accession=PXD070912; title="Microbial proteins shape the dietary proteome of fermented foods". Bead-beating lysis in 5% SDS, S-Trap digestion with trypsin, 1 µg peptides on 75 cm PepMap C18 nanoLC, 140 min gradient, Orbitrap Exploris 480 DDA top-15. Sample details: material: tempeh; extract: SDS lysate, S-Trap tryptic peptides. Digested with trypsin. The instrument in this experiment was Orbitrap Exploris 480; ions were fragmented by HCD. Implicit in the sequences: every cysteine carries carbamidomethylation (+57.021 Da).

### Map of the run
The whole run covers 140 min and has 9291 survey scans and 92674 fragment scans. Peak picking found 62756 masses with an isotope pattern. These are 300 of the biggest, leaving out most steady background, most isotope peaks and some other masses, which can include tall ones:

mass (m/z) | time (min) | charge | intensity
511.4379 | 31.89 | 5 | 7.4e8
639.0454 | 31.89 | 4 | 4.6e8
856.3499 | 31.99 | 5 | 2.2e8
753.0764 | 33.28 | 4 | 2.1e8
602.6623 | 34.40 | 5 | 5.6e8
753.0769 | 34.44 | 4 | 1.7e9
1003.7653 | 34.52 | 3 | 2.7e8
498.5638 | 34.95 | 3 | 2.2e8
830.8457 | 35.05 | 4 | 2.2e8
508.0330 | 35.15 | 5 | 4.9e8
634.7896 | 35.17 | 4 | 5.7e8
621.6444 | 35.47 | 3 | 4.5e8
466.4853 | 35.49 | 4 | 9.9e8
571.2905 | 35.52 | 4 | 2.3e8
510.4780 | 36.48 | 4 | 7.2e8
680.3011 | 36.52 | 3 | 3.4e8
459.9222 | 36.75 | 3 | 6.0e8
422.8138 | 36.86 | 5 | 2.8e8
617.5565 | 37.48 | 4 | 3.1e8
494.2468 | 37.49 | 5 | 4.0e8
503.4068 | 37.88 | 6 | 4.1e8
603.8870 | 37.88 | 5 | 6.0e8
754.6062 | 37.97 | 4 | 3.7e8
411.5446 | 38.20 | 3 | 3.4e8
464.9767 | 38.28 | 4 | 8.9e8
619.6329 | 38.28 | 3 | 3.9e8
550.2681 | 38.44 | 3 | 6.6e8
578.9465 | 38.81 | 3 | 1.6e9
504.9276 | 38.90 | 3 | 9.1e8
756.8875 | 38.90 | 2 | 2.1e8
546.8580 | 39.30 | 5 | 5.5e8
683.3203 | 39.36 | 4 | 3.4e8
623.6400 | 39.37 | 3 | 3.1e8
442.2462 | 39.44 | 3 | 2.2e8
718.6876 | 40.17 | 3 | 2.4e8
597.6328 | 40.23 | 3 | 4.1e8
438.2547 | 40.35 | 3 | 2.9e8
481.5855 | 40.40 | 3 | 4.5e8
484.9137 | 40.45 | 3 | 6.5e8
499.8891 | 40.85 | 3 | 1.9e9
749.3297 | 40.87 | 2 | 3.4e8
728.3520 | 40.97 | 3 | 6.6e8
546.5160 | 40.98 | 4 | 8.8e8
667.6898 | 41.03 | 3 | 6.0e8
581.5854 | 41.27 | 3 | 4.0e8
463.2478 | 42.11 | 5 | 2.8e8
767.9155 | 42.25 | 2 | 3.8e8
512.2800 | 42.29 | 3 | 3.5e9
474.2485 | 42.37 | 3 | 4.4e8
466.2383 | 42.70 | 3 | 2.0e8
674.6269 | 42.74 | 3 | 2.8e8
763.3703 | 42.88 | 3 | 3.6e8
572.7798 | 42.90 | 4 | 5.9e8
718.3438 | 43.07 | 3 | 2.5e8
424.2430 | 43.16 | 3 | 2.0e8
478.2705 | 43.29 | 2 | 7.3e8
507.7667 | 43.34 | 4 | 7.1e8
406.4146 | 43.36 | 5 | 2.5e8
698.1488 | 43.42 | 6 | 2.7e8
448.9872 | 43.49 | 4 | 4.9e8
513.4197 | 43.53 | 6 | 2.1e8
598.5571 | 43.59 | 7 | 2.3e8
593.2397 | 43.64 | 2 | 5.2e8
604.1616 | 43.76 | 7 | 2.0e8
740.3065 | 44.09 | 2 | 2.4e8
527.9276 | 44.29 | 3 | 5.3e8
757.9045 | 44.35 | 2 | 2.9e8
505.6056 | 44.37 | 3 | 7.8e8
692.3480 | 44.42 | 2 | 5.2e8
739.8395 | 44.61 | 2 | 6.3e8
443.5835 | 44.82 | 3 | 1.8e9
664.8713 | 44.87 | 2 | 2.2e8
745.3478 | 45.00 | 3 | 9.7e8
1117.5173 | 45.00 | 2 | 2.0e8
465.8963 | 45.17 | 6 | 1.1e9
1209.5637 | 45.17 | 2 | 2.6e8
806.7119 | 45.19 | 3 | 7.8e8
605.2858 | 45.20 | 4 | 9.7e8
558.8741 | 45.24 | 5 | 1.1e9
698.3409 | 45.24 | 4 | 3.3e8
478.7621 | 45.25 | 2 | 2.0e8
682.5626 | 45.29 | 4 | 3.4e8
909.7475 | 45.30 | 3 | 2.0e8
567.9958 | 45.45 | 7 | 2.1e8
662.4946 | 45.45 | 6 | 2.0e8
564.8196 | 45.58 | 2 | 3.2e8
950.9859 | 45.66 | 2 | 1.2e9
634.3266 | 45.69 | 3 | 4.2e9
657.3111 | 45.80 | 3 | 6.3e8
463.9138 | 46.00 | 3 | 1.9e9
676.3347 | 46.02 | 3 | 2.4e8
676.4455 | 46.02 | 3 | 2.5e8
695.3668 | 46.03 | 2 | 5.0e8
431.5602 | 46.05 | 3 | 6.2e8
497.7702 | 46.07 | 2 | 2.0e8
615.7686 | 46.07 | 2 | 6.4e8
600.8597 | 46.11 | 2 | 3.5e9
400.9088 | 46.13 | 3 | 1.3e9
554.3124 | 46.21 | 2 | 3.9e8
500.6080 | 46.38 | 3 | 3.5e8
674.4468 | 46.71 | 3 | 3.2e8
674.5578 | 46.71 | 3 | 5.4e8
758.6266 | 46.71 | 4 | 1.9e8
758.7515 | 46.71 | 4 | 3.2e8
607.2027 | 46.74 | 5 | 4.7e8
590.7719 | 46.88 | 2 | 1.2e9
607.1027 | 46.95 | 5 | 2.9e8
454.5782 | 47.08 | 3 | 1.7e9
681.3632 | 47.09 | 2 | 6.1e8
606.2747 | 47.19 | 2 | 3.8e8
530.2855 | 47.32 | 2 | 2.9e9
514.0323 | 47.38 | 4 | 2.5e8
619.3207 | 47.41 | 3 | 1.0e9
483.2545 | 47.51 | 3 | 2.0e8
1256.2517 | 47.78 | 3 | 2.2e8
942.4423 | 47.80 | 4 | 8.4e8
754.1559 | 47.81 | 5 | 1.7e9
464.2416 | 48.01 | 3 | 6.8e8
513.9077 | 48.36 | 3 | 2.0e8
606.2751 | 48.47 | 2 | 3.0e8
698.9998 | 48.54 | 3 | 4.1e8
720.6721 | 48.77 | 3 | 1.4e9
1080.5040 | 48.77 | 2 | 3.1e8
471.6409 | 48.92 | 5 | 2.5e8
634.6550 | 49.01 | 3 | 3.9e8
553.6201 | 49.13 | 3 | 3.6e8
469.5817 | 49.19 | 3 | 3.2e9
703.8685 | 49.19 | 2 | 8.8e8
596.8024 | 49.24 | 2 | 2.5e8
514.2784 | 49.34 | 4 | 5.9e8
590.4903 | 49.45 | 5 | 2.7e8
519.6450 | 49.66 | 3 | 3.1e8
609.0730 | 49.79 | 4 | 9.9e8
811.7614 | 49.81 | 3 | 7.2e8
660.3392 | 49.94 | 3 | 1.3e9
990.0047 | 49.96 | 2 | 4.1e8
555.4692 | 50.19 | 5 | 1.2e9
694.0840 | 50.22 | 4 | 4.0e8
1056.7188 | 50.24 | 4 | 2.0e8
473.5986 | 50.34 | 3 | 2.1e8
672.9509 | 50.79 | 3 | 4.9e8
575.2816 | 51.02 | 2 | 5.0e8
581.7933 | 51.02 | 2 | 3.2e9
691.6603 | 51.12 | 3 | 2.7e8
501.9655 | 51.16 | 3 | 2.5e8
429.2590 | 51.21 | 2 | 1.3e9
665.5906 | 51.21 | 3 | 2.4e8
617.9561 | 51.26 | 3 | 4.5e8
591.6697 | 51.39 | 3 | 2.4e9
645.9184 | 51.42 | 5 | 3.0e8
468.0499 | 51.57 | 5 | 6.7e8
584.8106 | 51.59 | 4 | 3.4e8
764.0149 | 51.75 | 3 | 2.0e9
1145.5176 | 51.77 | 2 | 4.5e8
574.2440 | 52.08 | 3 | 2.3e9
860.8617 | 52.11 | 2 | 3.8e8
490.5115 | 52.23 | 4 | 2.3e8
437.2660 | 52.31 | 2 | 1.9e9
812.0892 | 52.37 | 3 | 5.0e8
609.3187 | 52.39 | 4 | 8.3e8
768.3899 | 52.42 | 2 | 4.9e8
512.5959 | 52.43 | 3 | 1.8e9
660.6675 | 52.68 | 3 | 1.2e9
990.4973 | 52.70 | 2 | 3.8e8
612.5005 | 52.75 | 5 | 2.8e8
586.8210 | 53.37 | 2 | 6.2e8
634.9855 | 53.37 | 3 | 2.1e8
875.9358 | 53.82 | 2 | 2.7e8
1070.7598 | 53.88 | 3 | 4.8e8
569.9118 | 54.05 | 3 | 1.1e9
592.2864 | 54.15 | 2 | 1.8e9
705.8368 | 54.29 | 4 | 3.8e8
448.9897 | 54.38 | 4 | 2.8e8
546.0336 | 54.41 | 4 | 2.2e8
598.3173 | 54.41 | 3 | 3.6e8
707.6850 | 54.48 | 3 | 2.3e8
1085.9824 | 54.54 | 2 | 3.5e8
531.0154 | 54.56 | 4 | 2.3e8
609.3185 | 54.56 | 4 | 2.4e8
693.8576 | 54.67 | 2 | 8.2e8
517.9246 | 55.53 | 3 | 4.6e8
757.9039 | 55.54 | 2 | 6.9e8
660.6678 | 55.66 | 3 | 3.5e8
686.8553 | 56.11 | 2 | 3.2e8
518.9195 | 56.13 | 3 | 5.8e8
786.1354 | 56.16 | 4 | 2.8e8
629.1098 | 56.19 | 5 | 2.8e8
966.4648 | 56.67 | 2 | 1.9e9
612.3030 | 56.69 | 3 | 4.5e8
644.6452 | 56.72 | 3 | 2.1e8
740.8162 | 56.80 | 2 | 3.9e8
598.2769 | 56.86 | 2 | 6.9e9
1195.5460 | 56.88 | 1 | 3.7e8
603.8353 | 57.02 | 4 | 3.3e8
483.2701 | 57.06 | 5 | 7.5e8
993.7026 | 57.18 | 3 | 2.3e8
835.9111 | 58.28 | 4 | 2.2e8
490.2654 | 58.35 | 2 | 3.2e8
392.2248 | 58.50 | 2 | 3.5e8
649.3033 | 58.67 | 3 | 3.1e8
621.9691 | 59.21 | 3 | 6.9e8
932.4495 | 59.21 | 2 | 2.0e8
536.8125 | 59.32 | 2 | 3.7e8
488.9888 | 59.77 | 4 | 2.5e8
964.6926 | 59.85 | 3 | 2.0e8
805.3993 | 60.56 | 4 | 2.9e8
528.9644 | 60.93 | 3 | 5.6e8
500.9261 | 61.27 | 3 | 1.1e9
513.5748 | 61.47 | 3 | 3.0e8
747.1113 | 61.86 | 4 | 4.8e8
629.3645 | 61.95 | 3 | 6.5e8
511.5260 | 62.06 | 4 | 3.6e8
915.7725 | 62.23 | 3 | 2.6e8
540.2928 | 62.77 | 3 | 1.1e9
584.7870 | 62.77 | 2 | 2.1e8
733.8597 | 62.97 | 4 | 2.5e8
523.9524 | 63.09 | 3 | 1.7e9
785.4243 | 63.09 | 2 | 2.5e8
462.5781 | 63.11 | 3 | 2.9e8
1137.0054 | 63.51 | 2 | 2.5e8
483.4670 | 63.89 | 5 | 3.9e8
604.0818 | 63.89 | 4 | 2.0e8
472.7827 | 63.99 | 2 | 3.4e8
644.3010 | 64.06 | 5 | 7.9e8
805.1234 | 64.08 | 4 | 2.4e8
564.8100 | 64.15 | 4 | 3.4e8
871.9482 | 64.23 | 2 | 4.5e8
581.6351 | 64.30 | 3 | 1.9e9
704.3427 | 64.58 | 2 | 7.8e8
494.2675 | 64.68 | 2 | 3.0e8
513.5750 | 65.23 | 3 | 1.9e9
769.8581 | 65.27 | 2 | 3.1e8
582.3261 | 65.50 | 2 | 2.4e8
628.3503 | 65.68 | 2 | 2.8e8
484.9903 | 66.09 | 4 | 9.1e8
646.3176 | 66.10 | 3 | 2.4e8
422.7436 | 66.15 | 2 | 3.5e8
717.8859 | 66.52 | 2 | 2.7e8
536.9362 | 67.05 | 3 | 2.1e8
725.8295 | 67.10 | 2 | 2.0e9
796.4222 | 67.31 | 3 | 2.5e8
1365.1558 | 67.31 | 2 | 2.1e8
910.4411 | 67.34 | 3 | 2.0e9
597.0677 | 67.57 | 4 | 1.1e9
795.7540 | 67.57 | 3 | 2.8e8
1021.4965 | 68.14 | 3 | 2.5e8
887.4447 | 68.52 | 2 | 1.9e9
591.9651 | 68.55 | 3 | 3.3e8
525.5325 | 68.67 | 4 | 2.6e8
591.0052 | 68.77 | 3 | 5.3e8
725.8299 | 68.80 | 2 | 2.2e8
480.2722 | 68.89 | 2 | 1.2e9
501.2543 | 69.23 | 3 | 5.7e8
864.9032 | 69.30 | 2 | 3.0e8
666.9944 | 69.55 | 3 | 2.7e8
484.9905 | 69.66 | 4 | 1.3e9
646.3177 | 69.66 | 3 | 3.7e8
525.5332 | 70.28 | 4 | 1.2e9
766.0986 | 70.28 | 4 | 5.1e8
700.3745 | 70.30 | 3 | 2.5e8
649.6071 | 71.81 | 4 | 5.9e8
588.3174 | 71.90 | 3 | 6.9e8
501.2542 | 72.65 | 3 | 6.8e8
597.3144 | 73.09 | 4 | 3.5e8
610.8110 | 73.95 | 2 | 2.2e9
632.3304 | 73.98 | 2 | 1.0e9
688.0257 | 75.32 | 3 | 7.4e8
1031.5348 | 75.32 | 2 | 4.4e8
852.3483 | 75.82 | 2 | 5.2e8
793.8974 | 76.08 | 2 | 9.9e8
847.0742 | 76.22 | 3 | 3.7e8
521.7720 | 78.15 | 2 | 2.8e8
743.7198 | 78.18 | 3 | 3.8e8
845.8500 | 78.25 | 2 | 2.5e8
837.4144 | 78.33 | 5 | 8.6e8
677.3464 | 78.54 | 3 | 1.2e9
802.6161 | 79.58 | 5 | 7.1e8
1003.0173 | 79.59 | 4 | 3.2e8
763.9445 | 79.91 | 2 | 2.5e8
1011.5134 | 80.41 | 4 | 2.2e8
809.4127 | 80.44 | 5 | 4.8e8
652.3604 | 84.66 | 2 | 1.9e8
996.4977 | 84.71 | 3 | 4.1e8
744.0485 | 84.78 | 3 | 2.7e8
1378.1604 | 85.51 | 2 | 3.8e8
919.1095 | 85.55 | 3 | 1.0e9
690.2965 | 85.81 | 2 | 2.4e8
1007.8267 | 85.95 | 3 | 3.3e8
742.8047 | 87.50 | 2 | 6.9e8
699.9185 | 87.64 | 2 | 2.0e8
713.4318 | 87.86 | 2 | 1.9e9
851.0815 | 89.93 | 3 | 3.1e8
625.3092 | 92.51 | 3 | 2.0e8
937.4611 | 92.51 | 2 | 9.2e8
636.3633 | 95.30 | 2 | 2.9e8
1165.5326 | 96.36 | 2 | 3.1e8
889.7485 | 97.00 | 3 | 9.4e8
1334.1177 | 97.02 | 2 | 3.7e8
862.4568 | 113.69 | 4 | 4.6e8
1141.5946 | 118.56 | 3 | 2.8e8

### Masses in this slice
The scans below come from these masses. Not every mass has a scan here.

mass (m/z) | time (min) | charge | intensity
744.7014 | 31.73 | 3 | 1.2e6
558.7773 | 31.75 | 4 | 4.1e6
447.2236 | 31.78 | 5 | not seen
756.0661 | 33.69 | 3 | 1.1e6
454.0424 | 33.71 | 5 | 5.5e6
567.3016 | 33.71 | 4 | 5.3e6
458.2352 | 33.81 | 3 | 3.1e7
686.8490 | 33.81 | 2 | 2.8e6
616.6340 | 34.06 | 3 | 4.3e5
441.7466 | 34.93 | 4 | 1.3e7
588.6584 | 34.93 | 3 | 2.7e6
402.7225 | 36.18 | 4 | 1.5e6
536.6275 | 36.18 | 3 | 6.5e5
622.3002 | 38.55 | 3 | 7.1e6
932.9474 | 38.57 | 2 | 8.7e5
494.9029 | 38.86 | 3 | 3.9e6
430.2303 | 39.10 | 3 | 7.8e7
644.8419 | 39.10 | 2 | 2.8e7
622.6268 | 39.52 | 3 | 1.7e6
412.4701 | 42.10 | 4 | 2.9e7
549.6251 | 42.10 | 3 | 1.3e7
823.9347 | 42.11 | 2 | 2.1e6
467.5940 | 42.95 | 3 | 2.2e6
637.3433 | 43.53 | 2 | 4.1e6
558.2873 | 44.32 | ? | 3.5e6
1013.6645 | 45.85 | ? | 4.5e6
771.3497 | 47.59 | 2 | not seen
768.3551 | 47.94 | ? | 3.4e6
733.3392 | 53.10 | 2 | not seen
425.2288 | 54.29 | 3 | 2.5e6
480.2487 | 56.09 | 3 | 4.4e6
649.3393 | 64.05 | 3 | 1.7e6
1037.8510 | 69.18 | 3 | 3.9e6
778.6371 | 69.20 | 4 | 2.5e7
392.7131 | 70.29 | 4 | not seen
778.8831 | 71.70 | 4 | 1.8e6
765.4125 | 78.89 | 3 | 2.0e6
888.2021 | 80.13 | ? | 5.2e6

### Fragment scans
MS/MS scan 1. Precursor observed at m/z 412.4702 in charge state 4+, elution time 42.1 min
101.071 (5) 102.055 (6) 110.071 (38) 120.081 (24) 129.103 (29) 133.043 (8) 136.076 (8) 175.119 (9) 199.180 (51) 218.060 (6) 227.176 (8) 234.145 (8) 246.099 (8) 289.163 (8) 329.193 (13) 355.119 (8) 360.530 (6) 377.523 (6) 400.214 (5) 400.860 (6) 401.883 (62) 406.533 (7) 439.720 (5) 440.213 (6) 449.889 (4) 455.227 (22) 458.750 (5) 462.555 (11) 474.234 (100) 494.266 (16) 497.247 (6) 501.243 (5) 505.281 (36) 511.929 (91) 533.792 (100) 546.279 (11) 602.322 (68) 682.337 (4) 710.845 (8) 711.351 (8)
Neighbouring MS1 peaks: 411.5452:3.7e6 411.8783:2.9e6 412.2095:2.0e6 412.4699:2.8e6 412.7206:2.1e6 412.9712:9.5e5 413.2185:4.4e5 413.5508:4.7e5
Candidates:
- LLGCHGPLANREPGR: 99%
Interpreted peaks: {"imm E": 102.055, "imm H": 110.071, "imm C(cam)": 133.043, "y(1)": 175.119, "a(2)": 199.180, "internal GC": 218.060, "b(2)": 227.176, "y(3)": 329.193, "internal GCH": 355.119, "y(7)²⁺": 400.214, "y(11)³⁺": 401.883, "y(12)³⁺": 455.227, "y(13)³⁺": 474.234, "internal NREP": 497.247, "y(9)²⁺": 505.281, "y(14)³⁺": 511.929, "y(10)²⁺": 533.792, "y(11)²⁺": 602.322, "y(12)²⁺": 682.337, "y(13)²⁺": 710.845, "y(6)-NH3": 711.351}

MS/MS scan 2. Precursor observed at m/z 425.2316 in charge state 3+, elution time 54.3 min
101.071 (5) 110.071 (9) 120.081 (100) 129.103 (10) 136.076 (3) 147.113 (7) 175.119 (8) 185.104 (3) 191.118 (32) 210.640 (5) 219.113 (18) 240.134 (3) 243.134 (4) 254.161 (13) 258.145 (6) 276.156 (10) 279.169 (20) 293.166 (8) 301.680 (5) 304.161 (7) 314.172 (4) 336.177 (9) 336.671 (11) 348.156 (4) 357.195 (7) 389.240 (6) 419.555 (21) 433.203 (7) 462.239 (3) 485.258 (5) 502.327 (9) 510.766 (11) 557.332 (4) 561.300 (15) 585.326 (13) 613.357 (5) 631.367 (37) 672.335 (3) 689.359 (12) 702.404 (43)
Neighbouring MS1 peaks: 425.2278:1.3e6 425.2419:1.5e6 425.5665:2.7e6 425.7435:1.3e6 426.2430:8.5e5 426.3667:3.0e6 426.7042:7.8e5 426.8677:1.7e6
Candidates:
- PRPPHQKEER: 99%
Interpreted peaks: {"imm Q": 101.071, "imm H": 110.071, "y(1)": 175.119, "b(2)": 254.161, "b(5)²⁺": 293.166, "y(2)": 304.161, "y(5)-H2O²⁺": 336.177, "y(5)-NH3²⁺": 336.671, "b(6)²⁺": 357.195, "p-NH3³⁺": 419.555, "y(3)": 433.203, "y(7)²⁺": 462.239, "y(8)²⁺": 510.766, "a(5)": 557.332, "y(4)": 561.300, "b(5)": 585.326, "y(5)-NH3": 672.335, "y(5)": 689.359}

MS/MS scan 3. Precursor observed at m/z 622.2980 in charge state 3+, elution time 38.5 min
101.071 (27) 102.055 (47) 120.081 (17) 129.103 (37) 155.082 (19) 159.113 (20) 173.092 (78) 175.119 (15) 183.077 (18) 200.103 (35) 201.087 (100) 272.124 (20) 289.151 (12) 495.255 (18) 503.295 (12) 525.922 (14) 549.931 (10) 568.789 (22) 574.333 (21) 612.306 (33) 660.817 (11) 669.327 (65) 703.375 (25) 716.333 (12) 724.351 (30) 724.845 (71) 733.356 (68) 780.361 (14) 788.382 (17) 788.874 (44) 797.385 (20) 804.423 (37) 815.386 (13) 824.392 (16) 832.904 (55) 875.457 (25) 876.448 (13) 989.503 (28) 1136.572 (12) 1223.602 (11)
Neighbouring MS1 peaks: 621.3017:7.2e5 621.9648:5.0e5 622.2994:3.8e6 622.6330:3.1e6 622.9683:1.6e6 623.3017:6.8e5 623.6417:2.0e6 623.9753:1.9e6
Candidates:
- AEAQQNSFNATEAAKER: 99%
Interpreted peaks: {"imm Q": 101.071, "imm E": 102.055, "imm F": 120.081, "a(2)": 173.092, "y(1)": 175.119, "b(2)-H2O": 183.077, "internal AQ": 200.103, "b(2)": 201.087, "b(3)": 272.124, "y(9)²⁺": 495.255, "y(4)": 503.295, "y(10)²⁺": 568.789, "y(5)": 574.333, "y(11)²⁺": 612.306, "y(12)-NH3²⁺": 660.817, "y(12)²⁺": 669.327, "y(6)": 703.375, "y(13)-H2O²⁺": 724.351, "y(13)-NH3²⁺": 724.845, "y(13)²⁺": 733.356, "y(14)-H2O²⁺": 788.382, "y(14)-NH3²⁺": 788.874, "y(14)²⁺": 797.385, "y(7)": 804.423, "y(15)-NH3²⁺": 824.392, "y(15)²⁺": 832.904, "y(8)": 875.457, "y(9)": 989.503, "y(10)": 1136.572, "y(11)": 1223.602}

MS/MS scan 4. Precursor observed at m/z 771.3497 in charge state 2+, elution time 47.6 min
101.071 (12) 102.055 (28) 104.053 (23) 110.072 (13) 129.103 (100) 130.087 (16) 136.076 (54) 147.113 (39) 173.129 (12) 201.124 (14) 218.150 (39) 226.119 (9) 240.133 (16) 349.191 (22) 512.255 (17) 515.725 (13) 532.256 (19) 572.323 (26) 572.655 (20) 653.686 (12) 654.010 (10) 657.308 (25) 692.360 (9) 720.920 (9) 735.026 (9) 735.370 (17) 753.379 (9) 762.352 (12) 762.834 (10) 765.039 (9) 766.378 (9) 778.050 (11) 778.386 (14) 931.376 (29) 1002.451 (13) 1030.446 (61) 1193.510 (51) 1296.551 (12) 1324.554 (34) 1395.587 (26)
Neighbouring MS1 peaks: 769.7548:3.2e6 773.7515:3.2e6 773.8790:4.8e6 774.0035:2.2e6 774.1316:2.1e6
Candidates:
- (ac)-ADSSREENVYMAK: 99%
Interpreted peaks: {"imm E": 102.055, "imm M": 104.053, "y(1)-H2O": 129.103, "y(1)-NH3": 130.087, "imm Y": 136.076, "y(1)": 147.113, "y(2)-NH3": 201.124, "y(2)": 218.150, "y(3)": 349.191, "y(4)": 512.255, "b(9)²⁺": 515.725, "y(11)²⁺": 657.308, "p-H2O²⁺": 762.352, "p-NH3²⁺": 762.834, "b(8)": 931.376, "a(9)": 1002.451, "b(9)": 1030.446, "b(10)": 1193.510, "a(11)": 1296.551, "b(11)": 1324.554, "b(12)": 1395.587}

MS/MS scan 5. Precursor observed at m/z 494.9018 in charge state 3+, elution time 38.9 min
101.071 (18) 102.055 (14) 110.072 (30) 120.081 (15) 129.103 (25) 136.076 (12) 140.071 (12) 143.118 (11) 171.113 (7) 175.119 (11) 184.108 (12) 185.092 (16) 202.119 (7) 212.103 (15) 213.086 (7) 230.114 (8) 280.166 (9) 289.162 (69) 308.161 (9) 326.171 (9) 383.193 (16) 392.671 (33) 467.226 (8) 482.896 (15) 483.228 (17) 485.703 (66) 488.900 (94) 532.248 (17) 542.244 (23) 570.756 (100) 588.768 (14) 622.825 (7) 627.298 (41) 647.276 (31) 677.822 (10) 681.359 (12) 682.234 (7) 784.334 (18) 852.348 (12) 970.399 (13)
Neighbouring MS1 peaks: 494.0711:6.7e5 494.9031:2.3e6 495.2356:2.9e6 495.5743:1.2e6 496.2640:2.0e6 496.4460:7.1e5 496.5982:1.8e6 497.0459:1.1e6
Candidates:
- QTLGLGEHDQDNR: 99%
Interpreted peaks: {"a(1)": 101.071, "imm E": 102.055, "imm H": 110.072, "internal LG-CO": 143.118, "internal LG": 171.113, "y(1)": 175.119, "a(2)": 202.119, "b(2)-H2O": 212.103, "b(2)-NH3": 213.086, "b(2)": 230.114, "y(2)": 289.162, "b(3)-NH3": 326.171, "b(4)-NH3": 383.193, "y(6)²⁺": 392.671, "b(9)-H2O²⁺": 467.226, "y(8)²⁺": 485.703, "p-H2O³⁺": 488.900, "y(4)": 532.248, "y(9)²⁺": 542.244, "y(10)²⁺": 570.756, "b(11)-H2O²⁺": 588.768, "y(11)²⁺": 627.298, "y(5)": 647.276, "y(12)²⁺": 677.822, "b(7)-H2O": 681.359, "y(6)": 784.334, "y(8)": 970.399}

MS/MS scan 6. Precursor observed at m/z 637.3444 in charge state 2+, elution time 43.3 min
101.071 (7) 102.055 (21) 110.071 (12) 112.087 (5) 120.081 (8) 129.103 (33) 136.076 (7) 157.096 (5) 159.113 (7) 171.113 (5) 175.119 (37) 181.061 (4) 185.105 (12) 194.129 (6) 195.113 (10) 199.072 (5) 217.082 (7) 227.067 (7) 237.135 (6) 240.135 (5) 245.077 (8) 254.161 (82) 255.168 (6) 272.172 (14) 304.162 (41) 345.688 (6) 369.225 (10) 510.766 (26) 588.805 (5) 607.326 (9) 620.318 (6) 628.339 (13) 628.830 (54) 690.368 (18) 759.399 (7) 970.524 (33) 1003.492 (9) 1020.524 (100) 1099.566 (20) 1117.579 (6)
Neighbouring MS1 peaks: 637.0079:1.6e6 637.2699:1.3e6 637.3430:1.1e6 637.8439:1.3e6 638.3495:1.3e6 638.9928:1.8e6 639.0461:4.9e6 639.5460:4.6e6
The same neutral mass as scan 2, in a different charge state, but 11 min earlier. The peaks in common include scan 2's b(2), y(1), y(2) and y(8)²⁺.
Candidates:
- PRPPHQKEER: 60%
Interpreted peaks: {"imm Q": 101.071, "imm E": 102.055, "imm H": 110.071, "imm R-NH3": 112.087, "y(1)": 175.119, "internal PP": 195.113, "b(2)-NH3": 237.135, "b(2)": 254.161, "y(2)": 304.162, "y(8)²⁺": 510.766, "internal PHQKE": 620.318, "p-H2O²⁺": 628.339, "p-NH3²⁺": 628.830, "b(8)": 970.524, "y(8)-NH3": 1003.492, "y(8)": 1020.524, "b(9)": 1099.566}

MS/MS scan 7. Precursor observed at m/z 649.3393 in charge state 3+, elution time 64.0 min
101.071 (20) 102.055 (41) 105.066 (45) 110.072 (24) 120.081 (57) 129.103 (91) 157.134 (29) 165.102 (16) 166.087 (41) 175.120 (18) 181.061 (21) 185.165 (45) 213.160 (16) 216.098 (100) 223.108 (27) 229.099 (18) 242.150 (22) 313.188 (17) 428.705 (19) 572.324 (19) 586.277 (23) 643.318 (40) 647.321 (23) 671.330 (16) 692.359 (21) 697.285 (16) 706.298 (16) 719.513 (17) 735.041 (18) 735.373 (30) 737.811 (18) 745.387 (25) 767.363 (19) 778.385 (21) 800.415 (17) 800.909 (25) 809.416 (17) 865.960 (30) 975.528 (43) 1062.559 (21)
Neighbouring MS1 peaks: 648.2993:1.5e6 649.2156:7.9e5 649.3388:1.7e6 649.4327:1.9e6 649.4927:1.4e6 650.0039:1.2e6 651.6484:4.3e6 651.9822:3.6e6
Candidates:
- SQLQAIDQSPLNFDNKK: 90%
Interpreted peaks: {"imm Q": 101.071, "imm F": 120.081, "y(1)-H2O": 129.103, "b(2)": 216.098, "internal LQA": 313.188, "y(13)²⁺": 745.387, "y(14)-H2O²⁺": 800.415, "y(14)-NH3²⁺": 800.909, "y(14)²⁺": 809.416, "y(15)²⁺": 865.960, "y(8)": 975.528, "y(9)": 1062.559}

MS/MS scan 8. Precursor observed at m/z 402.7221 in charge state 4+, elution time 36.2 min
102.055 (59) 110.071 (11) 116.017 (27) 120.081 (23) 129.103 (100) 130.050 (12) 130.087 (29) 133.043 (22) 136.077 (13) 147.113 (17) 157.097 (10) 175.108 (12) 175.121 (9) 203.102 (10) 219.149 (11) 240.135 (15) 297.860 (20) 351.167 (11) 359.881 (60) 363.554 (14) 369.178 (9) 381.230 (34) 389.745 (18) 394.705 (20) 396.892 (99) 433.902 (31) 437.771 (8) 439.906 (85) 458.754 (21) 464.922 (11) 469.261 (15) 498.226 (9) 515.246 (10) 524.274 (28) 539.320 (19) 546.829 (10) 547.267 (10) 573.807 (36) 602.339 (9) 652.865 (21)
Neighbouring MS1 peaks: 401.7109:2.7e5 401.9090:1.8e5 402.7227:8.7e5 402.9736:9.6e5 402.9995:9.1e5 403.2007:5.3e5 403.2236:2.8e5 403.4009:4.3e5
Candidates:
- TTTTDDKRLQSTLK: 90%
Interpreted peaks: {"y(1)-H2O": 129.103, "y(1)-NH3": 130.087, "y(1)": 147.113, "a(2)": 175.108, "b(2)": 203.102, "y(9)³⁺": 363.554, "y(12)³⁺": 469.261, "y(10)²⁺": 602.339, "y(11)²⁺": 652.865}

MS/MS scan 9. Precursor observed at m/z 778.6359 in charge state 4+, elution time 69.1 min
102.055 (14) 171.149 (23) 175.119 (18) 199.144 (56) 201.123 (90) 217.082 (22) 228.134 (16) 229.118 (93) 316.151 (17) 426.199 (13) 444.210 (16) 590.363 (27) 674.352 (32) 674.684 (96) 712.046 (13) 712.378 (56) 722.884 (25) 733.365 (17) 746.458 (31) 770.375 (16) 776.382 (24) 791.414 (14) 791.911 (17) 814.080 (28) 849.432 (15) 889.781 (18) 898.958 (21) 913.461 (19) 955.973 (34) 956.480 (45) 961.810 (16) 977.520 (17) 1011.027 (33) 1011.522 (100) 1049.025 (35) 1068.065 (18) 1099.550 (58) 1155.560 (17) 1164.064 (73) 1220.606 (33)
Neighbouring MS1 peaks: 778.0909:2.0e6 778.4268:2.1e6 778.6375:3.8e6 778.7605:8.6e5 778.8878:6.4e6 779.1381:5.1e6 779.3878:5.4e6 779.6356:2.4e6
Candidates:
- VESEGGLIETWNSQHPELQCAGVTVSKR: 99%
Interpreted peaks: {"imm E": 102.055, "y(1)": 175.119, "a(2)": 201.123, "internal ES": 217.082, "internal GGL": 228.134, "b(2)": 229.118, "b(3)": 316.151, "y(5)": 590.363, "y(12)²⁺": 674.352, "y(13)²⁺": 722.884, "y(19)³⁺": 733.365, "y(7)": 746.458, "y(20)³⁺": 776.382, "y(14)²⁺": 791.414, "y(14)²⁺ iso1": 791.911, "y(21)³⁺": 814.080, "y(24)³⁺": 889.781, "y(16)²⁺": 898.958, "y(17)²⁺": 955.973, "y(17)²⁺ iso1": 956.480, "y(26)³⁺": 961.810, "y(9)": 977.520, "y(18)²⁺": 1049.025, "y(19)²⁺": 1099.550, "y(20)-NH3²⁺": 1155.560, "y(20)²⁺": 1164.064, "y(21)²⁺": 1220.606}

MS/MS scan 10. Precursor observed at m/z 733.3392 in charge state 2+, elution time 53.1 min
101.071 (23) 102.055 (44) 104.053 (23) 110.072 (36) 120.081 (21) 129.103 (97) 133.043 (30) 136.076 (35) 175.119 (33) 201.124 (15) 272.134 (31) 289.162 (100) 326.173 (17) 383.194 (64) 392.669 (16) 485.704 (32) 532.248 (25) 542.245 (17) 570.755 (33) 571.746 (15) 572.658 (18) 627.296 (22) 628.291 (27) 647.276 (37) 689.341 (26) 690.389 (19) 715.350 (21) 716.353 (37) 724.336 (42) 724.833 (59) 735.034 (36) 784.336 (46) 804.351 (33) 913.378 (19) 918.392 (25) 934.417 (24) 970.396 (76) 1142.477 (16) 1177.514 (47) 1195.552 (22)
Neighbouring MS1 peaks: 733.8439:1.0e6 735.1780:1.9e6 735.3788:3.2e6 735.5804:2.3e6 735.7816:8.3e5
Relative to scan 5, this peptide measures about 17.02 Da lighter. The peaks in common include scan 5's y(5), y(6), y(6)²⁺, y(8), y(8)²⁺, y(9)²⁺, y(10)²⁺ and y(11)²⁺.
Candidates:
- (pyro)-QTLGLGEHDQDNR: 99%
Interpreted peaks: {"imm Q": 101.071, "imm E": 102.055, "imm H": 110.072, "y(1)": 175.119, "y(2)-NH3": 272.134, "y(2)": 289.162, "b(3)": 326.173, "b(4)": 383.194, "y(6)²⁺": 392.669, "y(8)²⁺": 485.704, "y(4)": 532.248, "y(9)²⁺": 542.245, "y(10)²⁺": 570.755, "y(11)²⁺": 627.296, "y(5)": 647.276, "p-H2O²⁺": 724.336, "p-H2O²⁺ iso1": 724.833, "y(6)": 784.336, "y(7)": 913.378, "y(8)": 970.396, "b(11)": 1177.514}

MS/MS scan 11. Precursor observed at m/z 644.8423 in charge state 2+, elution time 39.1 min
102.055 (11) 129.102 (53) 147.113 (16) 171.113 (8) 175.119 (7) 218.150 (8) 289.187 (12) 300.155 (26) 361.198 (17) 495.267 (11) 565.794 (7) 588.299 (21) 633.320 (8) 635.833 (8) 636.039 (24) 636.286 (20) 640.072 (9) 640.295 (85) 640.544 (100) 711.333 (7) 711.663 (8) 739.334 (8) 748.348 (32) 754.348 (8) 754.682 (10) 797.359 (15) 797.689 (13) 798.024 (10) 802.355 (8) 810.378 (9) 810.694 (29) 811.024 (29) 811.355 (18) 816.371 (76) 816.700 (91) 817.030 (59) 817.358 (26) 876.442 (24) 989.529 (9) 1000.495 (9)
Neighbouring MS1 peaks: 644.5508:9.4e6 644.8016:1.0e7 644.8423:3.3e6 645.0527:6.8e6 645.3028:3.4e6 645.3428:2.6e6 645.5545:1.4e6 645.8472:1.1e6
Candidates:
- LGELKDSAADAAK: 99%
Interpreted peaks: {"imm E": 102.055, "y(1)-H2O": 129.102, "y(1)": 147.113, "b(2)": 171.113, "y(2)": 218.150, "y(3)": 289.187, "b(3)": 300.155, "y(10)²⁺": 495.267, "y(12)²⁺": 588.299, "y(7)": 633.320, "p-H2O²⁺": 635.833, "y(8)": 748.348, "y(9)": 876.442, "y(10)": 989.529, "b(10)": 1000.495}

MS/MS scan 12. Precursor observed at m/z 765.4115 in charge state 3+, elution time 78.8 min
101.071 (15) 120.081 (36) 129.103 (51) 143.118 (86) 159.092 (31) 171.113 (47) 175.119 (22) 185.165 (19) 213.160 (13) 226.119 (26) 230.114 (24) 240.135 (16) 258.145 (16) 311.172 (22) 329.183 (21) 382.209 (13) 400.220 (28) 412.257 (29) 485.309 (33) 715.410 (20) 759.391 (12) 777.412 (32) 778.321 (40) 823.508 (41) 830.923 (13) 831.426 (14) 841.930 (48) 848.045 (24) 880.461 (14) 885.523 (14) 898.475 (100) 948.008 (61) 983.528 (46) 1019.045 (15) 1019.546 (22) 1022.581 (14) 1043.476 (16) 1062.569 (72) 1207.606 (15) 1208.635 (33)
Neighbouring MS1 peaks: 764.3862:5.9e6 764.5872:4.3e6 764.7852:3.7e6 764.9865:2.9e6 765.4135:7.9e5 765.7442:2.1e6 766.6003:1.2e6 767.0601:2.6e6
Candidates:
- AVSAAVLETMIGEHAVSPDLKR: 65%
- AVSAAVLETMIGEHAVSPDIKR: 30%
Interpreted peaks, assuming the first: {"a(2)": 143.118, "b(2)": 171.113, "y(1)": 175.119, "internal VL-CO": 185.165, "internal VL": 213.160, "internal SAA": 230.114, "b(3)-H2O": 240.135, "b(3)": 258.145, "b(4)-H2O": 311.172, "b(4)": 329.183, "b(5)-H2O": 382.209, "b(5)": 400.220, "y(6)": 715.410, "y(14)²⁺": 777.412, "y(15)²⁺": 841.930, "y(8)": 885.523, "y(16)²⁺": 898.475, "y(17)²⁺": 948.008, "y(18)²⁺": 983.528, "y(19)²⁺": 1019.045, "y(19)²⁺ iso1": 1019.546, "y(9)": 1022.581, "y(20)²⁺": 1062.569, "y(11)": 1208.635}

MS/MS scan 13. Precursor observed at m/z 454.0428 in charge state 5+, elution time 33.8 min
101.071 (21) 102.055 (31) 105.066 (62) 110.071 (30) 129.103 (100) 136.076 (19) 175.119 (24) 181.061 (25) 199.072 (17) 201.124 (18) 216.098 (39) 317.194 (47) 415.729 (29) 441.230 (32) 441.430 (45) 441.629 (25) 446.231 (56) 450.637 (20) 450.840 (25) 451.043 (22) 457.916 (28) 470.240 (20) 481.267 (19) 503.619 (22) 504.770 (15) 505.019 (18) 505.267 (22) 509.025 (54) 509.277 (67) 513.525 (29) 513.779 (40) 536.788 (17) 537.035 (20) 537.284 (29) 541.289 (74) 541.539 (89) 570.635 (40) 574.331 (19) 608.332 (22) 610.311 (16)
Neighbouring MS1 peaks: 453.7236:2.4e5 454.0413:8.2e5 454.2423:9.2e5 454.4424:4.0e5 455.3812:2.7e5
Candidates:
- SQEVIHEKKDEIAANKEAAR: 90%
Interpreted peaks: {"imm Q": 101.071, "imm E": 102.055, "imm H": 110.071, "y(1)": 175.119, "b(2)-NH3": 199.072, "b(2)": 216.098, "y(3)": 317.194, "y(8)²⁺": 415.729, "y(4)": 446.231, "p-NH3⁵⁺": 450.637, "p-NH3⁵⁺ iso1": 450.840, "p-NH3⁵⁺ iso2": 451.043, "y(10)²⁺": 536.788, "y(15)³⁺": 570.635, "y(5)": 574.331, "y(16)³⁺": 608.332}

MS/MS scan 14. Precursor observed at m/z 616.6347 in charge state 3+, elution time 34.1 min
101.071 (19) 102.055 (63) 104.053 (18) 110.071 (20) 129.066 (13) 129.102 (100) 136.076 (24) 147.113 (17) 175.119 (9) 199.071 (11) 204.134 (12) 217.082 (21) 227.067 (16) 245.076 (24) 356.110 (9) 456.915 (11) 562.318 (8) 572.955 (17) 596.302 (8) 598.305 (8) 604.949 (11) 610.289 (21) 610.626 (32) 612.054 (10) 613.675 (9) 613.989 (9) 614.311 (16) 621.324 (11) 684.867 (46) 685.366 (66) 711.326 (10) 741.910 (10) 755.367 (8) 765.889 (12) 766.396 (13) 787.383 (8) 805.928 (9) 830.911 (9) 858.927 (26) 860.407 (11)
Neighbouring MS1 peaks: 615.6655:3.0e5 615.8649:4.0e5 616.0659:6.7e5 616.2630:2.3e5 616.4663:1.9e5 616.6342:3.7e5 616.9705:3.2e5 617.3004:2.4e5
Candidates:
- MGEYKDYAAEKTKEGK: 90%
Interpreted peaks: {"imm E": 102.055, "imm M": 104.053, "y(1)-H2O": 129.102, "imm Y": 136.076, "y(1)": 147.113, "y(2)": 204.134, "y(5)": 562.318, "y(15)³⁺": 572.955, "p-H2O³⁺": 610.626, "y(13)²⁺": 765.889, "y(13)²⁺ iso1": 766.396, "y(15)²⁺": 858.927}

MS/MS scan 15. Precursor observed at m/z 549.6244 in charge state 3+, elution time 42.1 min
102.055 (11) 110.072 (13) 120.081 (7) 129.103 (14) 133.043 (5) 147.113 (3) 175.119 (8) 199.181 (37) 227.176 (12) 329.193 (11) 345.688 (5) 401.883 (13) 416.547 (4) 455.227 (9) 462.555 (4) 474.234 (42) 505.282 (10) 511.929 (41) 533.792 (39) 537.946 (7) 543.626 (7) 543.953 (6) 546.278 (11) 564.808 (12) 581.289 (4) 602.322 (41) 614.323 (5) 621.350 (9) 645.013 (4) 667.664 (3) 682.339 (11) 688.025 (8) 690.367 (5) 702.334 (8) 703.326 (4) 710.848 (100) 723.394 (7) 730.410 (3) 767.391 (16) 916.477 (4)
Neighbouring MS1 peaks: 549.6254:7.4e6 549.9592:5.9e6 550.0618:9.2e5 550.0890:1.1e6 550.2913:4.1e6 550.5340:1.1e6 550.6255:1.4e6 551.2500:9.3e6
The same neutral mass as scan 1, in a different charge state and at about the same time. The peaks in common include scan 1's y(9)²⁺, y(10)²⁺, y(11)²⁺, y(12)²⁺, y(12)³⁺, y(13)²⁺, y(13)³⁺ and y(14)³⁺.
Candidates:
- LLGCHGPLANREPGR: 99%
Interpreted peaks: {"imm E": 102.055, "imm H": 110.072, "imm C(cam)": 133.043, "y(1)": 175.119, "a(2)": 199.181, "b(2)": 227.176, "y(3)": 329.193, "y(12)³⁺": 455.227, "y(13)³⁺": 474.234, "y(9)²⁺": 505.282, "y(14)³⁺": 511.929, "y(10)²⁺": 533.792, "p-H2O³⁺": 543.626, "p-NH3³⁺": 543.953, "b(5)": 581.289, "y(11)²⁺": 602.322, "y(12)²⁺": 682.339, "y(13)-NH3²⁺": 702.334, "y(13)²⁺": 710.848, "y(14)²⁺": 767.391}

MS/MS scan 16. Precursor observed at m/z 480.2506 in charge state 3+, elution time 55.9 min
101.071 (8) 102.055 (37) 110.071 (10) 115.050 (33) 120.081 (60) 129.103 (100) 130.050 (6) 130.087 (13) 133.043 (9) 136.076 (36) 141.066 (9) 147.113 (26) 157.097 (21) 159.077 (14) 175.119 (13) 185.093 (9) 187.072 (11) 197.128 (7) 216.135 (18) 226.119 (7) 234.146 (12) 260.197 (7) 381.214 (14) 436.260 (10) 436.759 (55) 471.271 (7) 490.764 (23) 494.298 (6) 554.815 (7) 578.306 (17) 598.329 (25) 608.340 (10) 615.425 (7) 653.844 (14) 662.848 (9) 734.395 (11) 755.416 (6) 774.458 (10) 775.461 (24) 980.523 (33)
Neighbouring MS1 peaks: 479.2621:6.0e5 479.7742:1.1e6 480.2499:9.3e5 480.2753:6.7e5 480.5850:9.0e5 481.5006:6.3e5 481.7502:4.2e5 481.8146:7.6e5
Candidates:
- GGESKPQFNIFSK: 99%
Interpreted peaks: {"imm Q": 101.071, "imm E": 102.055, "b(2)": 115.050, "imm F": 120.081, "y(1)-H2O": 129.103, "y(1)-NH3": 130.087, "y(1)": 147.113, "internal GE-CO": 159.077, "internal GE": 187.072, "y(2)-H2O": 216.135, "internal PQ": 226.119, "y(2)": 234.146, "y(3)": 381.214, "y(8)²⁺": 490.764, "y(4)": 494.298, "y(9)²⁺": 554.815, "y(10)²⁺": 598.329, "y(5)": 608.340, "y(11)-H2O²⁺": 653.844, "y(11)²⁺": 662.848, "y(6)": 755.416, "y(8)": 980.523}

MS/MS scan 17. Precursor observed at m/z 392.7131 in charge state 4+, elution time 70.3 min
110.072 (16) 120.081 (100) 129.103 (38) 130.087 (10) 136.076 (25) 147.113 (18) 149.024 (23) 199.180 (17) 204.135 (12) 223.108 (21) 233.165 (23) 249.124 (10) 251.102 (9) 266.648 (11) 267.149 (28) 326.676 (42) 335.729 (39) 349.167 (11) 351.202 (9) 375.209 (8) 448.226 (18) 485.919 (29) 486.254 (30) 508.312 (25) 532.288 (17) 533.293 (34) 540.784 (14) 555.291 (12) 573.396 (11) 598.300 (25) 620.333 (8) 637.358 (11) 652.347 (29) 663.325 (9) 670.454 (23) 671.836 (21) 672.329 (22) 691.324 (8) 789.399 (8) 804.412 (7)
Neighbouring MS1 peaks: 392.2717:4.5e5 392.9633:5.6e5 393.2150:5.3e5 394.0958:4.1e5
Candidates: no reliable match

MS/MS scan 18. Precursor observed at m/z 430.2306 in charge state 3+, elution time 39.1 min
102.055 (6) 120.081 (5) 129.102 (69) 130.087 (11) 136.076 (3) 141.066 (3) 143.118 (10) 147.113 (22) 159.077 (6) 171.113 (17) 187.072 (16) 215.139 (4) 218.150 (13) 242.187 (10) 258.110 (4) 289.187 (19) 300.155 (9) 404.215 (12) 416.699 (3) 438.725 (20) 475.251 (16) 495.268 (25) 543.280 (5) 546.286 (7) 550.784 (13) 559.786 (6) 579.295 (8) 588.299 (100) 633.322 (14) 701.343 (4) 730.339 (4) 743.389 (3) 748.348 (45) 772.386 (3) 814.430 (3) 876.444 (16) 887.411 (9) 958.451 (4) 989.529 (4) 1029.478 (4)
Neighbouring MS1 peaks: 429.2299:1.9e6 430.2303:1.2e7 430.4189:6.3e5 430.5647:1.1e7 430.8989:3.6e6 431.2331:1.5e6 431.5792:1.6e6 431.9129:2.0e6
The same neutral mass as scan 11, at another charge and at about the same time. The peaks in common include that scan's y(2), y(3), y(7), y(8), y(9), y(10), y(10)²⁺ and y(12)²⁺.
Candidates:
- LGELKDSAADAAK: 99%
Interpreted peaks: {"imm E": 102.055, "y(1)-H2O": 129.102, "y(1)-NH3": 130.087, "internal SA-H2O": 141.066, "a(2)": 143.118, "y(1)": 147.113, "internal SA": 159.077, "b(2)": 171.113, "internal GE": 187.072, "y(2)": 218.150, "internal LK": 242.187, "internal AAD": 258.110, "y(3)": 289.187, "b(3)": 300.155, "y(4)": 404.215, "y(9)²⁺": 438.725, "y(5)": 475.251, "y(10)²⁺": 495.268, "y(6)": 546.286, "y(11)-H2O²⁺": 550.784, "y(11)²⁺": 559.786, "y(12)-H2O²⁺": 579.295, "y(12)²⁺": 588.299, "y(7)": 633.322, "y(8)-H2O": 730.339, "b(7)": 743.389, "y(8)": 748.348, "b(8)": 814.430, "y(9)": 876.444, "y(10)": 989.529}

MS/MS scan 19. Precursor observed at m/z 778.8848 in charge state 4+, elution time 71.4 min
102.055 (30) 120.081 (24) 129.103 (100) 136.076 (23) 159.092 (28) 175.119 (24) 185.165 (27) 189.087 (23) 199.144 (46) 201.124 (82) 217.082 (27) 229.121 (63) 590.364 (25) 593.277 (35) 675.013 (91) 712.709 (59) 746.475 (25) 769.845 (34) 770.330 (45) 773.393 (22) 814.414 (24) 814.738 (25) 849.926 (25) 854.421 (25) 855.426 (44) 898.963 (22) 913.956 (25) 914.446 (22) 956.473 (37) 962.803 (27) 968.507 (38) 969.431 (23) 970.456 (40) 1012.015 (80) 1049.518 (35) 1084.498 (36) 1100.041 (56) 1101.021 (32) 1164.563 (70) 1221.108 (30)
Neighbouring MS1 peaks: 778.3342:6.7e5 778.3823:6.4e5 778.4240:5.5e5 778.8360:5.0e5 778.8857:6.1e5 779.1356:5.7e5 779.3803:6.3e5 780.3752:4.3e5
Against scan 9, this peptide measures about 1.00 Da heavier. The peaks in common include scan 9's b(2), y(1), y(5) and y(16)²⁺. Shifted by that mass, divided by the ion's charge: that scan's y(17)²⁺ to 956.473, y(18)²⁺ to 1049.518, y(19)²⁺ to 1100.041, y(20)²⁺ to 1164.563, y(21)²⁺ to 1221.108.
Candidates:
- VESEGGLIETWN(deam)SQHPELQCAGVTVSKR: 85%
Interpreted peaks: {"imm E": 102.055, "imm W": 159.092, "y(1)": 175.119, "a(2)": 201.124, "b(2)": 229.121, "y(5)": 590.364, "y(21)³⁺": 814.414, "y(16)²⁺": 898.963, "b(9)": 914.446, "y(17)²⁺": 956.473, "y(18)²⁺": 1049.518, "y(19)²⁺": 1100.041, "y(20)²⁺": 1164.563, "y(21)²⁺": 1221.108}

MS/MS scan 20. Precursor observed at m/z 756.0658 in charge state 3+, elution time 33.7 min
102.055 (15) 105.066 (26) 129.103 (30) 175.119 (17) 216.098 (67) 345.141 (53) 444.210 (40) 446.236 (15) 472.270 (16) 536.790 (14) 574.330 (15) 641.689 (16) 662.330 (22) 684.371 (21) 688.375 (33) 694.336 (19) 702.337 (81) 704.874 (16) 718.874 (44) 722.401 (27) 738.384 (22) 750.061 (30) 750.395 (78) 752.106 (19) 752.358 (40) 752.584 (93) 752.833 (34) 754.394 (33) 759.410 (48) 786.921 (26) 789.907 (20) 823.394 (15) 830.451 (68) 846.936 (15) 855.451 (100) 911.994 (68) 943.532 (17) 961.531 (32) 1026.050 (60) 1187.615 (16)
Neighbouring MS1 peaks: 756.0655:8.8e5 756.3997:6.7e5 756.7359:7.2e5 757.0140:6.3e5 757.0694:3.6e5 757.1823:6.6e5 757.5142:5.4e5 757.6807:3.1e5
The same neutral mass as scan 13, at another charge and at about the same time. Recurring here: that scan's b(2), y(1), y(4), y(5) and y(10)²⁺.
Candidates:
- SQEVIHEKKDEIAANKEAAR: 99%
Interpreted peaks: {"imm E": 102.055, "y(1)": 175.119, "b(2)": 216.098, "b(3)": 345.141, "b(4)": 444.210, "y(4)": 446.236, "y(9)²⁺": 472.270, "y(10)²⁺": 536.790, "y(5)": 574.330, "b(11)²⁺": 662.330, "y(18)³⁺": 684.371, "y(6)": 688.375, "b(12)²⁺": 718.874, "y(13)²⁺": 722.401, "p-H2O³⁺": 750.061, "p-NH3³⁺": 750.395, "b(13)²⁺": 754.394, "y(7)": 759.410, "y(14)²⁺": 786.921, "b(14)²⁺": 789.907, "b(7)": 823.394, "y(8)": 830.451, "b(15)²⁺": 846.936, "y(15)²⁺": 855.451, "y(16)²⁺": 911.994, "y(9)": 943.532, "y(17)²⁺": 961.531, "y(18)²⁺": 1026.050}

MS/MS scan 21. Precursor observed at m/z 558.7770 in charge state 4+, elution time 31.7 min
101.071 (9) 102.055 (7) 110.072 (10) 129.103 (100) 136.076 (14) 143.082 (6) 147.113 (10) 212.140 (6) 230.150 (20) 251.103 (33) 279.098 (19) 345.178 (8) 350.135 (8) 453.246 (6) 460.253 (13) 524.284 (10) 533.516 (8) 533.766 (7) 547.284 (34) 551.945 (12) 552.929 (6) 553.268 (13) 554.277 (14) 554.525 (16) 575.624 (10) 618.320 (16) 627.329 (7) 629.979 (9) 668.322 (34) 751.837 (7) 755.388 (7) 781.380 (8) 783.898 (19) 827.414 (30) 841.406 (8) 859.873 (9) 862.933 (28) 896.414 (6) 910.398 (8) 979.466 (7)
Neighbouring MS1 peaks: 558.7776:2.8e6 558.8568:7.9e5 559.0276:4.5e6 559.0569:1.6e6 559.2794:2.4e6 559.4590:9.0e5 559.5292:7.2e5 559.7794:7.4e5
Candidates:
- TKDYASGGAQKTKDYASGGAQK: 99%
Interpreted peaks: {"imm Q": 101.071, "y(1)-H2O": 129.103, "imm Y": 136.076, "y(1)": 147.113, "b(2)-H2O": 212.140, "b(2)": 230.150, "internal DY-CO": 251.103, "internal DY": 279.098, "b(3)": 345.178, "internal DYA": 350.135, "y(5)": 460.253, "y(21)⁴⁺": 533.516, "y(21)⁴⁺ iso1": 533.766, "y(6)": 547.284, "y(17)³⁺": 551.945, "b(11)²⁺": 554.277, "p-NH3⁴⁺": 554.525, "y(18)³⁺": 575.624, "y(7)": 618.320, "y(12)²⁺": 627.329, "y(19)³⁺": 629.979, "y(20)³⁺": 668.322, "y(15)²⁺": 755.388, "y(8)": 781.380, "y(16)²⁺": 783.898, "y(17)²⁺": 827.414, "y(18)²⁺": 862.933, "y(9)": 896.414}

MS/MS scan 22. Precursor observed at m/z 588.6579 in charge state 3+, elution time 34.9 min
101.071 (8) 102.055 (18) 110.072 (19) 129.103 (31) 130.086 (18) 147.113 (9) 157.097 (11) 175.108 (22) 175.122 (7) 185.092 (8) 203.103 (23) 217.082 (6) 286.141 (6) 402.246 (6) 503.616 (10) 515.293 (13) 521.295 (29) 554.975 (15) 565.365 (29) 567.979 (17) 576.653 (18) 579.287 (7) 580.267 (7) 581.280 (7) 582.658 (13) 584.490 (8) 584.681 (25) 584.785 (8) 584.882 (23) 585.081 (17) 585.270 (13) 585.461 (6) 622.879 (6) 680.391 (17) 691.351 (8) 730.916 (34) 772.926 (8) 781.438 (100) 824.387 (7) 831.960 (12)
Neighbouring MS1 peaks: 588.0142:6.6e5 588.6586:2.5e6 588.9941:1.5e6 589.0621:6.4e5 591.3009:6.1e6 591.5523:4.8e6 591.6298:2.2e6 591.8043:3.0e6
Against scan 8, this peptide measures about 156.09 Da heavier. Recurring here: that scan's b(2). Moved by the same mass, divided by the ion's charge: that scan's y(10)²⁺ to 680.391 (y(11)²⁺ here), y(11)²⁺ to 730.916 (y(12)²⁺ here), y(12)³⁺ to 521.295 (y(13)³⁺ here).
Candidates:
- TTTTDDKRLQSTLKR: 99%
Interpreted peaks: {"imm Q": 101.071, "a(2)": 175.108, "y(1)": 175.122, "b(2)-H2O": 185.092, "b(2)": 203.103, "internal TD": 217.082, "b(3)-H2O": 286.141, "y(13)³⁺": 521.295, "y(14)³⁺": 554.975, "y(9)²⁺": 565.365, "p-H2O³⁺": 582.658, "y(10)²⁺": 622.879, "y(11)²⁺": 680.391, "y(12)²⁺": 730.916, "y(13)-NH3²⁺": 772.926, "y(13)²⁺": 781.438, "y(14)²⁺": 831.960}

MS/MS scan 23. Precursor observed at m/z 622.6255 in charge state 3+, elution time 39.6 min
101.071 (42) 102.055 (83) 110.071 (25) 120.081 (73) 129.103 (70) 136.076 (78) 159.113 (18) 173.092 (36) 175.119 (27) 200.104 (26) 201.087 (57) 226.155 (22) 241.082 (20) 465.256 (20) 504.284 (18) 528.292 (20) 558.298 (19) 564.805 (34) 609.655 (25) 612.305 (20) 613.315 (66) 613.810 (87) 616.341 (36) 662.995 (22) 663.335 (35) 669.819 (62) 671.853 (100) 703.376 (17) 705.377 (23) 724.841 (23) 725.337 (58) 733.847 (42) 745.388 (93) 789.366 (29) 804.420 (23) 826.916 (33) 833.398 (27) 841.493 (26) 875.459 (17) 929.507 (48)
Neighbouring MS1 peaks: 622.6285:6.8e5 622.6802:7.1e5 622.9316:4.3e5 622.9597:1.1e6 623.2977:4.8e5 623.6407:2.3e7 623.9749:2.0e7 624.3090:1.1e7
Relative to scan 3, this peptide measures about 0.98 Da heavier. The peaks in common include scan 3's b(2), y(1), y(6), y(7), y(8) and y(11)²⁺. Shifted by that mass, divided by the ion's charge: that scan's y(12)²⁺ to 669.819, y(13)²⁺ to 733.847, y(15)²⁺ to 833.398.
Candidates:
- AEAQQN(deam)SFNATEAAKER: 95%
Interpreted peaks: {"imm Q": 101.071, "imm E": 102.055, "imm F": 120.081, "a(2)": 173.092, "y(1)": 175.119, "b(2)": 201.087, "y(11)²⁺": 612.305, "y(12)²⁺": 669.819, "y(6)": 703.376, "y(13)-H2O²⁺": 724.841, "y(13)-NH3²⁺": 725.337, "y(13)²⁺": 733.847, "y(14)-NH3²⁺": 789.366, "y(7)": 804.420, "y(15)²⁺": 833.398, "y(8)": 875.459}

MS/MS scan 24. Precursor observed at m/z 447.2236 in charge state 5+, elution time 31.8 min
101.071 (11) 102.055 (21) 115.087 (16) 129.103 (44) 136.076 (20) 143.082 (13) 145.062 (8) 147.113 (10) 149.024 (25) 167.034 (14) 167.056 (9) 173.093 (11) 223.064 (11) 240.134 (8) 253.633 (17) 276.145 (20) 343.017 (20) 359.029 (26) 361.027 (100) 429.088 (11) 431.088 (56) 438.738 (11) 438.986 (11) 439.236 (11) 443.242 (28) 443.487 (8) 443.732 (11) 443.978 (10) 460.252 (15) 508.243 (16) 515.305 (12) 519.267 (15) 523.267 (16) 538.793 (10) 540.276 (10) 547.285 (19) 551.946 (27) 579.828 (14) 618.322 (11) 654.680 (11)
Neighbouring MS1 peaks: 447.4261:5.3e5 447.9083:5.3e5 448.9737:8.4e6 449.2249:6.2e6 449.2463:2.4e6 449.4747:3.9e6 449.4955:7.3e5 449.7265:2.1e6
Same neutral mass as scan 21, at another charge and at about the same time. Shared peaks include that scan's y(1), y(5), y(6), y(7) and y(17)³⁺.
Candidates:
- TKDYASGGAQKTKDYASGGAQK: 90%
Interpreted peaks: {"imm Q": 101.071, "y(1)-H2O": 129.103, "imm Y": 136.076, "y(1)": 147.113, "b(3)²⁺": 173.093, "y(5)": 460.252, "b(4)": 508.243, "y(6)": 547.285, "y(17)³⁺": 551.946, "y(7)": 618.322}

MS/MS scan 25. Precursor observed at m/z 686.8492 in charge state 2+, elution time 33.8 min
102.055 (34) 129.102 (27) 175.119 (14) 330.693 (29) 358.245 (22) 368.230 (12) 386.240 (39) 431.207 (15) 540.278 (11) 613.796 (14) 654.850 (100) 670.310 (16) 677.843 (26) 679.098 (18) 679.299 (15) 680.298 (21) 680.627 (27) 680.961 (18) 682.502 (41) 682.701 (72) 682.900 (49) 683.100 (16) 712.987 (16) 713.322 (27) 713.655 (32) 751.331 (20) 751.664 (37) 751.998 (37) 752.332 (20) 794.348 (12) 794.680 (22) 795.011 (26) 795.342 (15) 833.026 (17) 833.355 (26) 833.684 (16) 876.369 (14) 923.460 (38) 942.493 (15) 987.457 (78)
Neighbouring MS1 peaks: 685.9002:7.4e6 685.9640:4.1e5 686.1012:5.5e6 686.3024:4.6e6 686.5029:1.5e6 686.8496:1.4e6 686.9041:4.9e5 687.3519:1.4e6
Candidates:
- KGSIPGVTSDHM(ox)K: 90%
Interpreted peaks: {"y(1)-H2O": 129.102, "a(4)": 358.245, "b(4)-H2O": 368.230, "b(4)": 386.240, "y(3)": 431.207, "b(11)²⁺": 540.278, "b(12)²⁺": 613.796, "p-CH4SO²⁺": 654.850, "p-H2O²⁺": 677.843, "y(9)-CH4SO": 923.460, "b(10)": 942.493, "y(9)": 987.457}

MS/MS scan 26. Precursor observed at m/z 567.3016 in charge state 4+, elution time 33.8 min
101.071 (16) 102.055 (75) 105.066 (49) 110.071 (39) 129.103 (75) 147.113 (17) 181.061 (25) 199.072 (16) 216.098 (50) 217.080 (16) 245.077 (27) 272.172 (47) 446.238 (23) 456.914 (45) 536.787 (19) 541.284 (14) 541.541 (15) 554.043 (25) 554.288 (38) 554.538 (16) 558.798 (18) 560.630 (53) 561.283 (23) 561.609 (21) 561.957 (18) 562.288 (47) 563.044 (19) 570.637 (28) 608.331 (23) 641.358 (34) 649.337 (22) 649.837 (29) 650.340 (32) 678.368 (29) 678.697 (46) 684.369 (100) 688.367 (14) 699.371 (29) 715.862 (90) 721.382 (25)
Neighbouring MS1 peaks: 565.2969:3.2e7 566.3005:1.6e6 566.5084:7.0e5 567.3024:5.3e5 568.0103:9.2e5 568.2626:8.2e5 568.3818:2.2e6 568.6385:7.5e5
The same neutral mass as scan 13, in a different charge state and at about the same time. The peaks in common include that scan's b(2), y(4), y(10)²⁺, y(15)³⁺ and y(16)³⁺.
Candidates:
- SQEVIHEKKDEIAANKEAAR: 90%
Interpreted peaks: {"imm Q": 101.071, "imm E": 102.055, "imm H": 110.071, "b(2)-NH3": 199.072, "b(2)": 216.098, "y(4)": 446.238, "y(10)²⁺": 536.787, "p-NH3⁴⁺": 563.044, "y(15)³⁺": 570.637, "y(16)³⁺": 608.331, "y(17)³⁺": 641.358, "y(12)-NH3²⁺": 649.837, "y(12)-NH3²⁺ iso1": 650.340, "y(18)³⁺": 684.369, "y(6)": 688.367}

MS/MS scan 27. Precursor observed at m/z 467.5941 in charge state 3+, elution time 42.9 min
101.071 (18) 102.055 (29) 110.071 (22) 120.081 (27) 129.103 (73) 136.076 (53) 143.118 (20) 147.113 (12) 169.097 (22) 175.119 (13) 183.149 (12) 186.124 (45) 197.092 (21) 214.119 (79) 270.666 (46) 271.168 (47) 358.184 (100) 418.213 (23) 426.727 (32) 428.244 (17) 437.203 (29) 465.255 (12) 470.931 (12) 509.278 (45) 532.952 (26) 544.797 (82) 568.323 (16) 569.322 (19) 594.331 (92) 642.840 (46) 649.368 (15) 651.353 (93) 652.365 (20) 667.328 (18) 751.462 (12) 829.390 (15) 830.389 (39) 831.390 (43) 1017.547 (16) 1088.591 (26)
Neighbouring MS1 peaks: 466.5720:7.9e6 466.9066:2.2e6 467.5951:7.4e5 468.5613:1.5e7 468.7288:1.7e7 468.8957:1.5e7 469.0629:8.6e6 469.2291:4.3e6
Candidates:
- VNVAAQRPKPSSF: 90%
Interpreted peaks: {"imm Q": 101.071, "imm F": 120.081, "a(2)": 186.124, "b(2)-NH3": 197.092, "b(2)": 214.119, "y(4)": 437.203, "y(9)²⁺": 509.278, "y(10)²⁺": 544.797, "y(11)²⁺": 594.331, "y(12)-NH3²⁺": 642.840, "y(12)²⁺": 651.353, "y(9)": 1017.547, "y(10)": 1088.591}

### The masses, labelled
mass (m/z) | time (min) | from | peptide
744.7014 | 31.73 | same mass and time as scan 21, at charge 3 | TKDYASGGAQKTKDYASGGAQK
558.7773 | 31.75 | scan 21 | TKDYASGGAQKTKDYASGGAQK
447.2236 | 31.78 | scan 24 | TKDYASGGAQKTKDYASGGAQK
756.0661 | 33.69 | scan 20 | SQEVIHEKKDEIAANKEAAR
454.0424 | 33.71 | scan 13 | SQEVIHEKKDEIAANKEAAR
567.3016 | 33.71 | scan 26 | SQEVIHEKKDEIAANKEAAR
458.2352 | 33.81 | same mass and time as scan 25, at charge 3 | KGSIPGVTSDHM(ox)K
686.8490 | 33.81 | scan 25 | KGSIPGVTSDHM(ox)K
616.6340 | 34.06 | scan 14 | MGEYKDYAAEKTKEGK
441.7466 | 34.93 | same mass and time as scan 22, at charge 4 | TTTTDDKRLQSTLKR
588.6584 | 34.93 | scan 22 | TTTTDDKRLQSTLKR
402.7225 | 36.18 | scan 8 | TTTTDDKRLQSTLK
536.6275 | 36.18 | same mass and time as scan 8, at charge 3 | TTTTDDKRLQSTLK
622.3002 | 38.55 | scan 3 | AEAQQNSFNATEAAKER
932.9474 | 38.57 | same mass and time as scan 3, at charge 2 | AEAQQNSFNATEAAKER
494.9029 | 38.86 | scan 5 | QTLGLGEHDQDNR
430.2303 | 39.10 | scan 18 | LGELKDSAADAAK
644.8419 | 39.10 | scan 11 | LGELKDSAADAAK
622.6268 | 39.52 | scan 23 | AEAQQN(deam)SFNATEAAKER
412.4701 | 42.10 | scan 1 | LLGCHGPLANREPGR
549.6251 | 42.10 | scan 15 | LLGCHGPLANREPGR
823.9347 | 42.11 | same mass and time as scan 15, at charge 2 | LLGCHGPLANREPGR
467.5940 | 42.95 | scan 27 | VNVAAQRPKPSSF
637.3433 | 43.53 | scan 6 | PRPPHQKEER (uncertain)
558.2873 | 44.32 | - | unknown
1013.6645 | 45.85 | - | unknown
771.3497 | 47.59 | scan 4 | (ac)-ADSSREENVYMAK
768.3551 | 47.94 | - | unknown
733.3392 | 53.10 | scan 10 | (pyro)-QTLGLGEHDQDNR
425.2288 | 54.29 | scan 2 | PRPPHQKEER
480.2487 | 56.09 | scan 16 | GGESKPQFNIFSK
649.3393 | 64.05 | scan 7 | SQLQAIDQSPLNFDNKK
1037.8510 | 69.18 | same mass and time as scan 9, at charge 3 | VESEGGLIETWNSQHPELQCAGVTVSKR
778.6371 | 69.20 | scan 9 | VESEGGLIETWNSQHPELQCAGVTVSKR
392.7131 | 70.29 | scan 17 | unknown
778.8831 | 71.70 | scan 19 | VESEGGLIETWN(deam)SQHPELQCAGVTVSKR
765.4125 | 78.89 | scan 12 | AVSAAVLETMIGEHAVSPDLKR (I or L uncertain)
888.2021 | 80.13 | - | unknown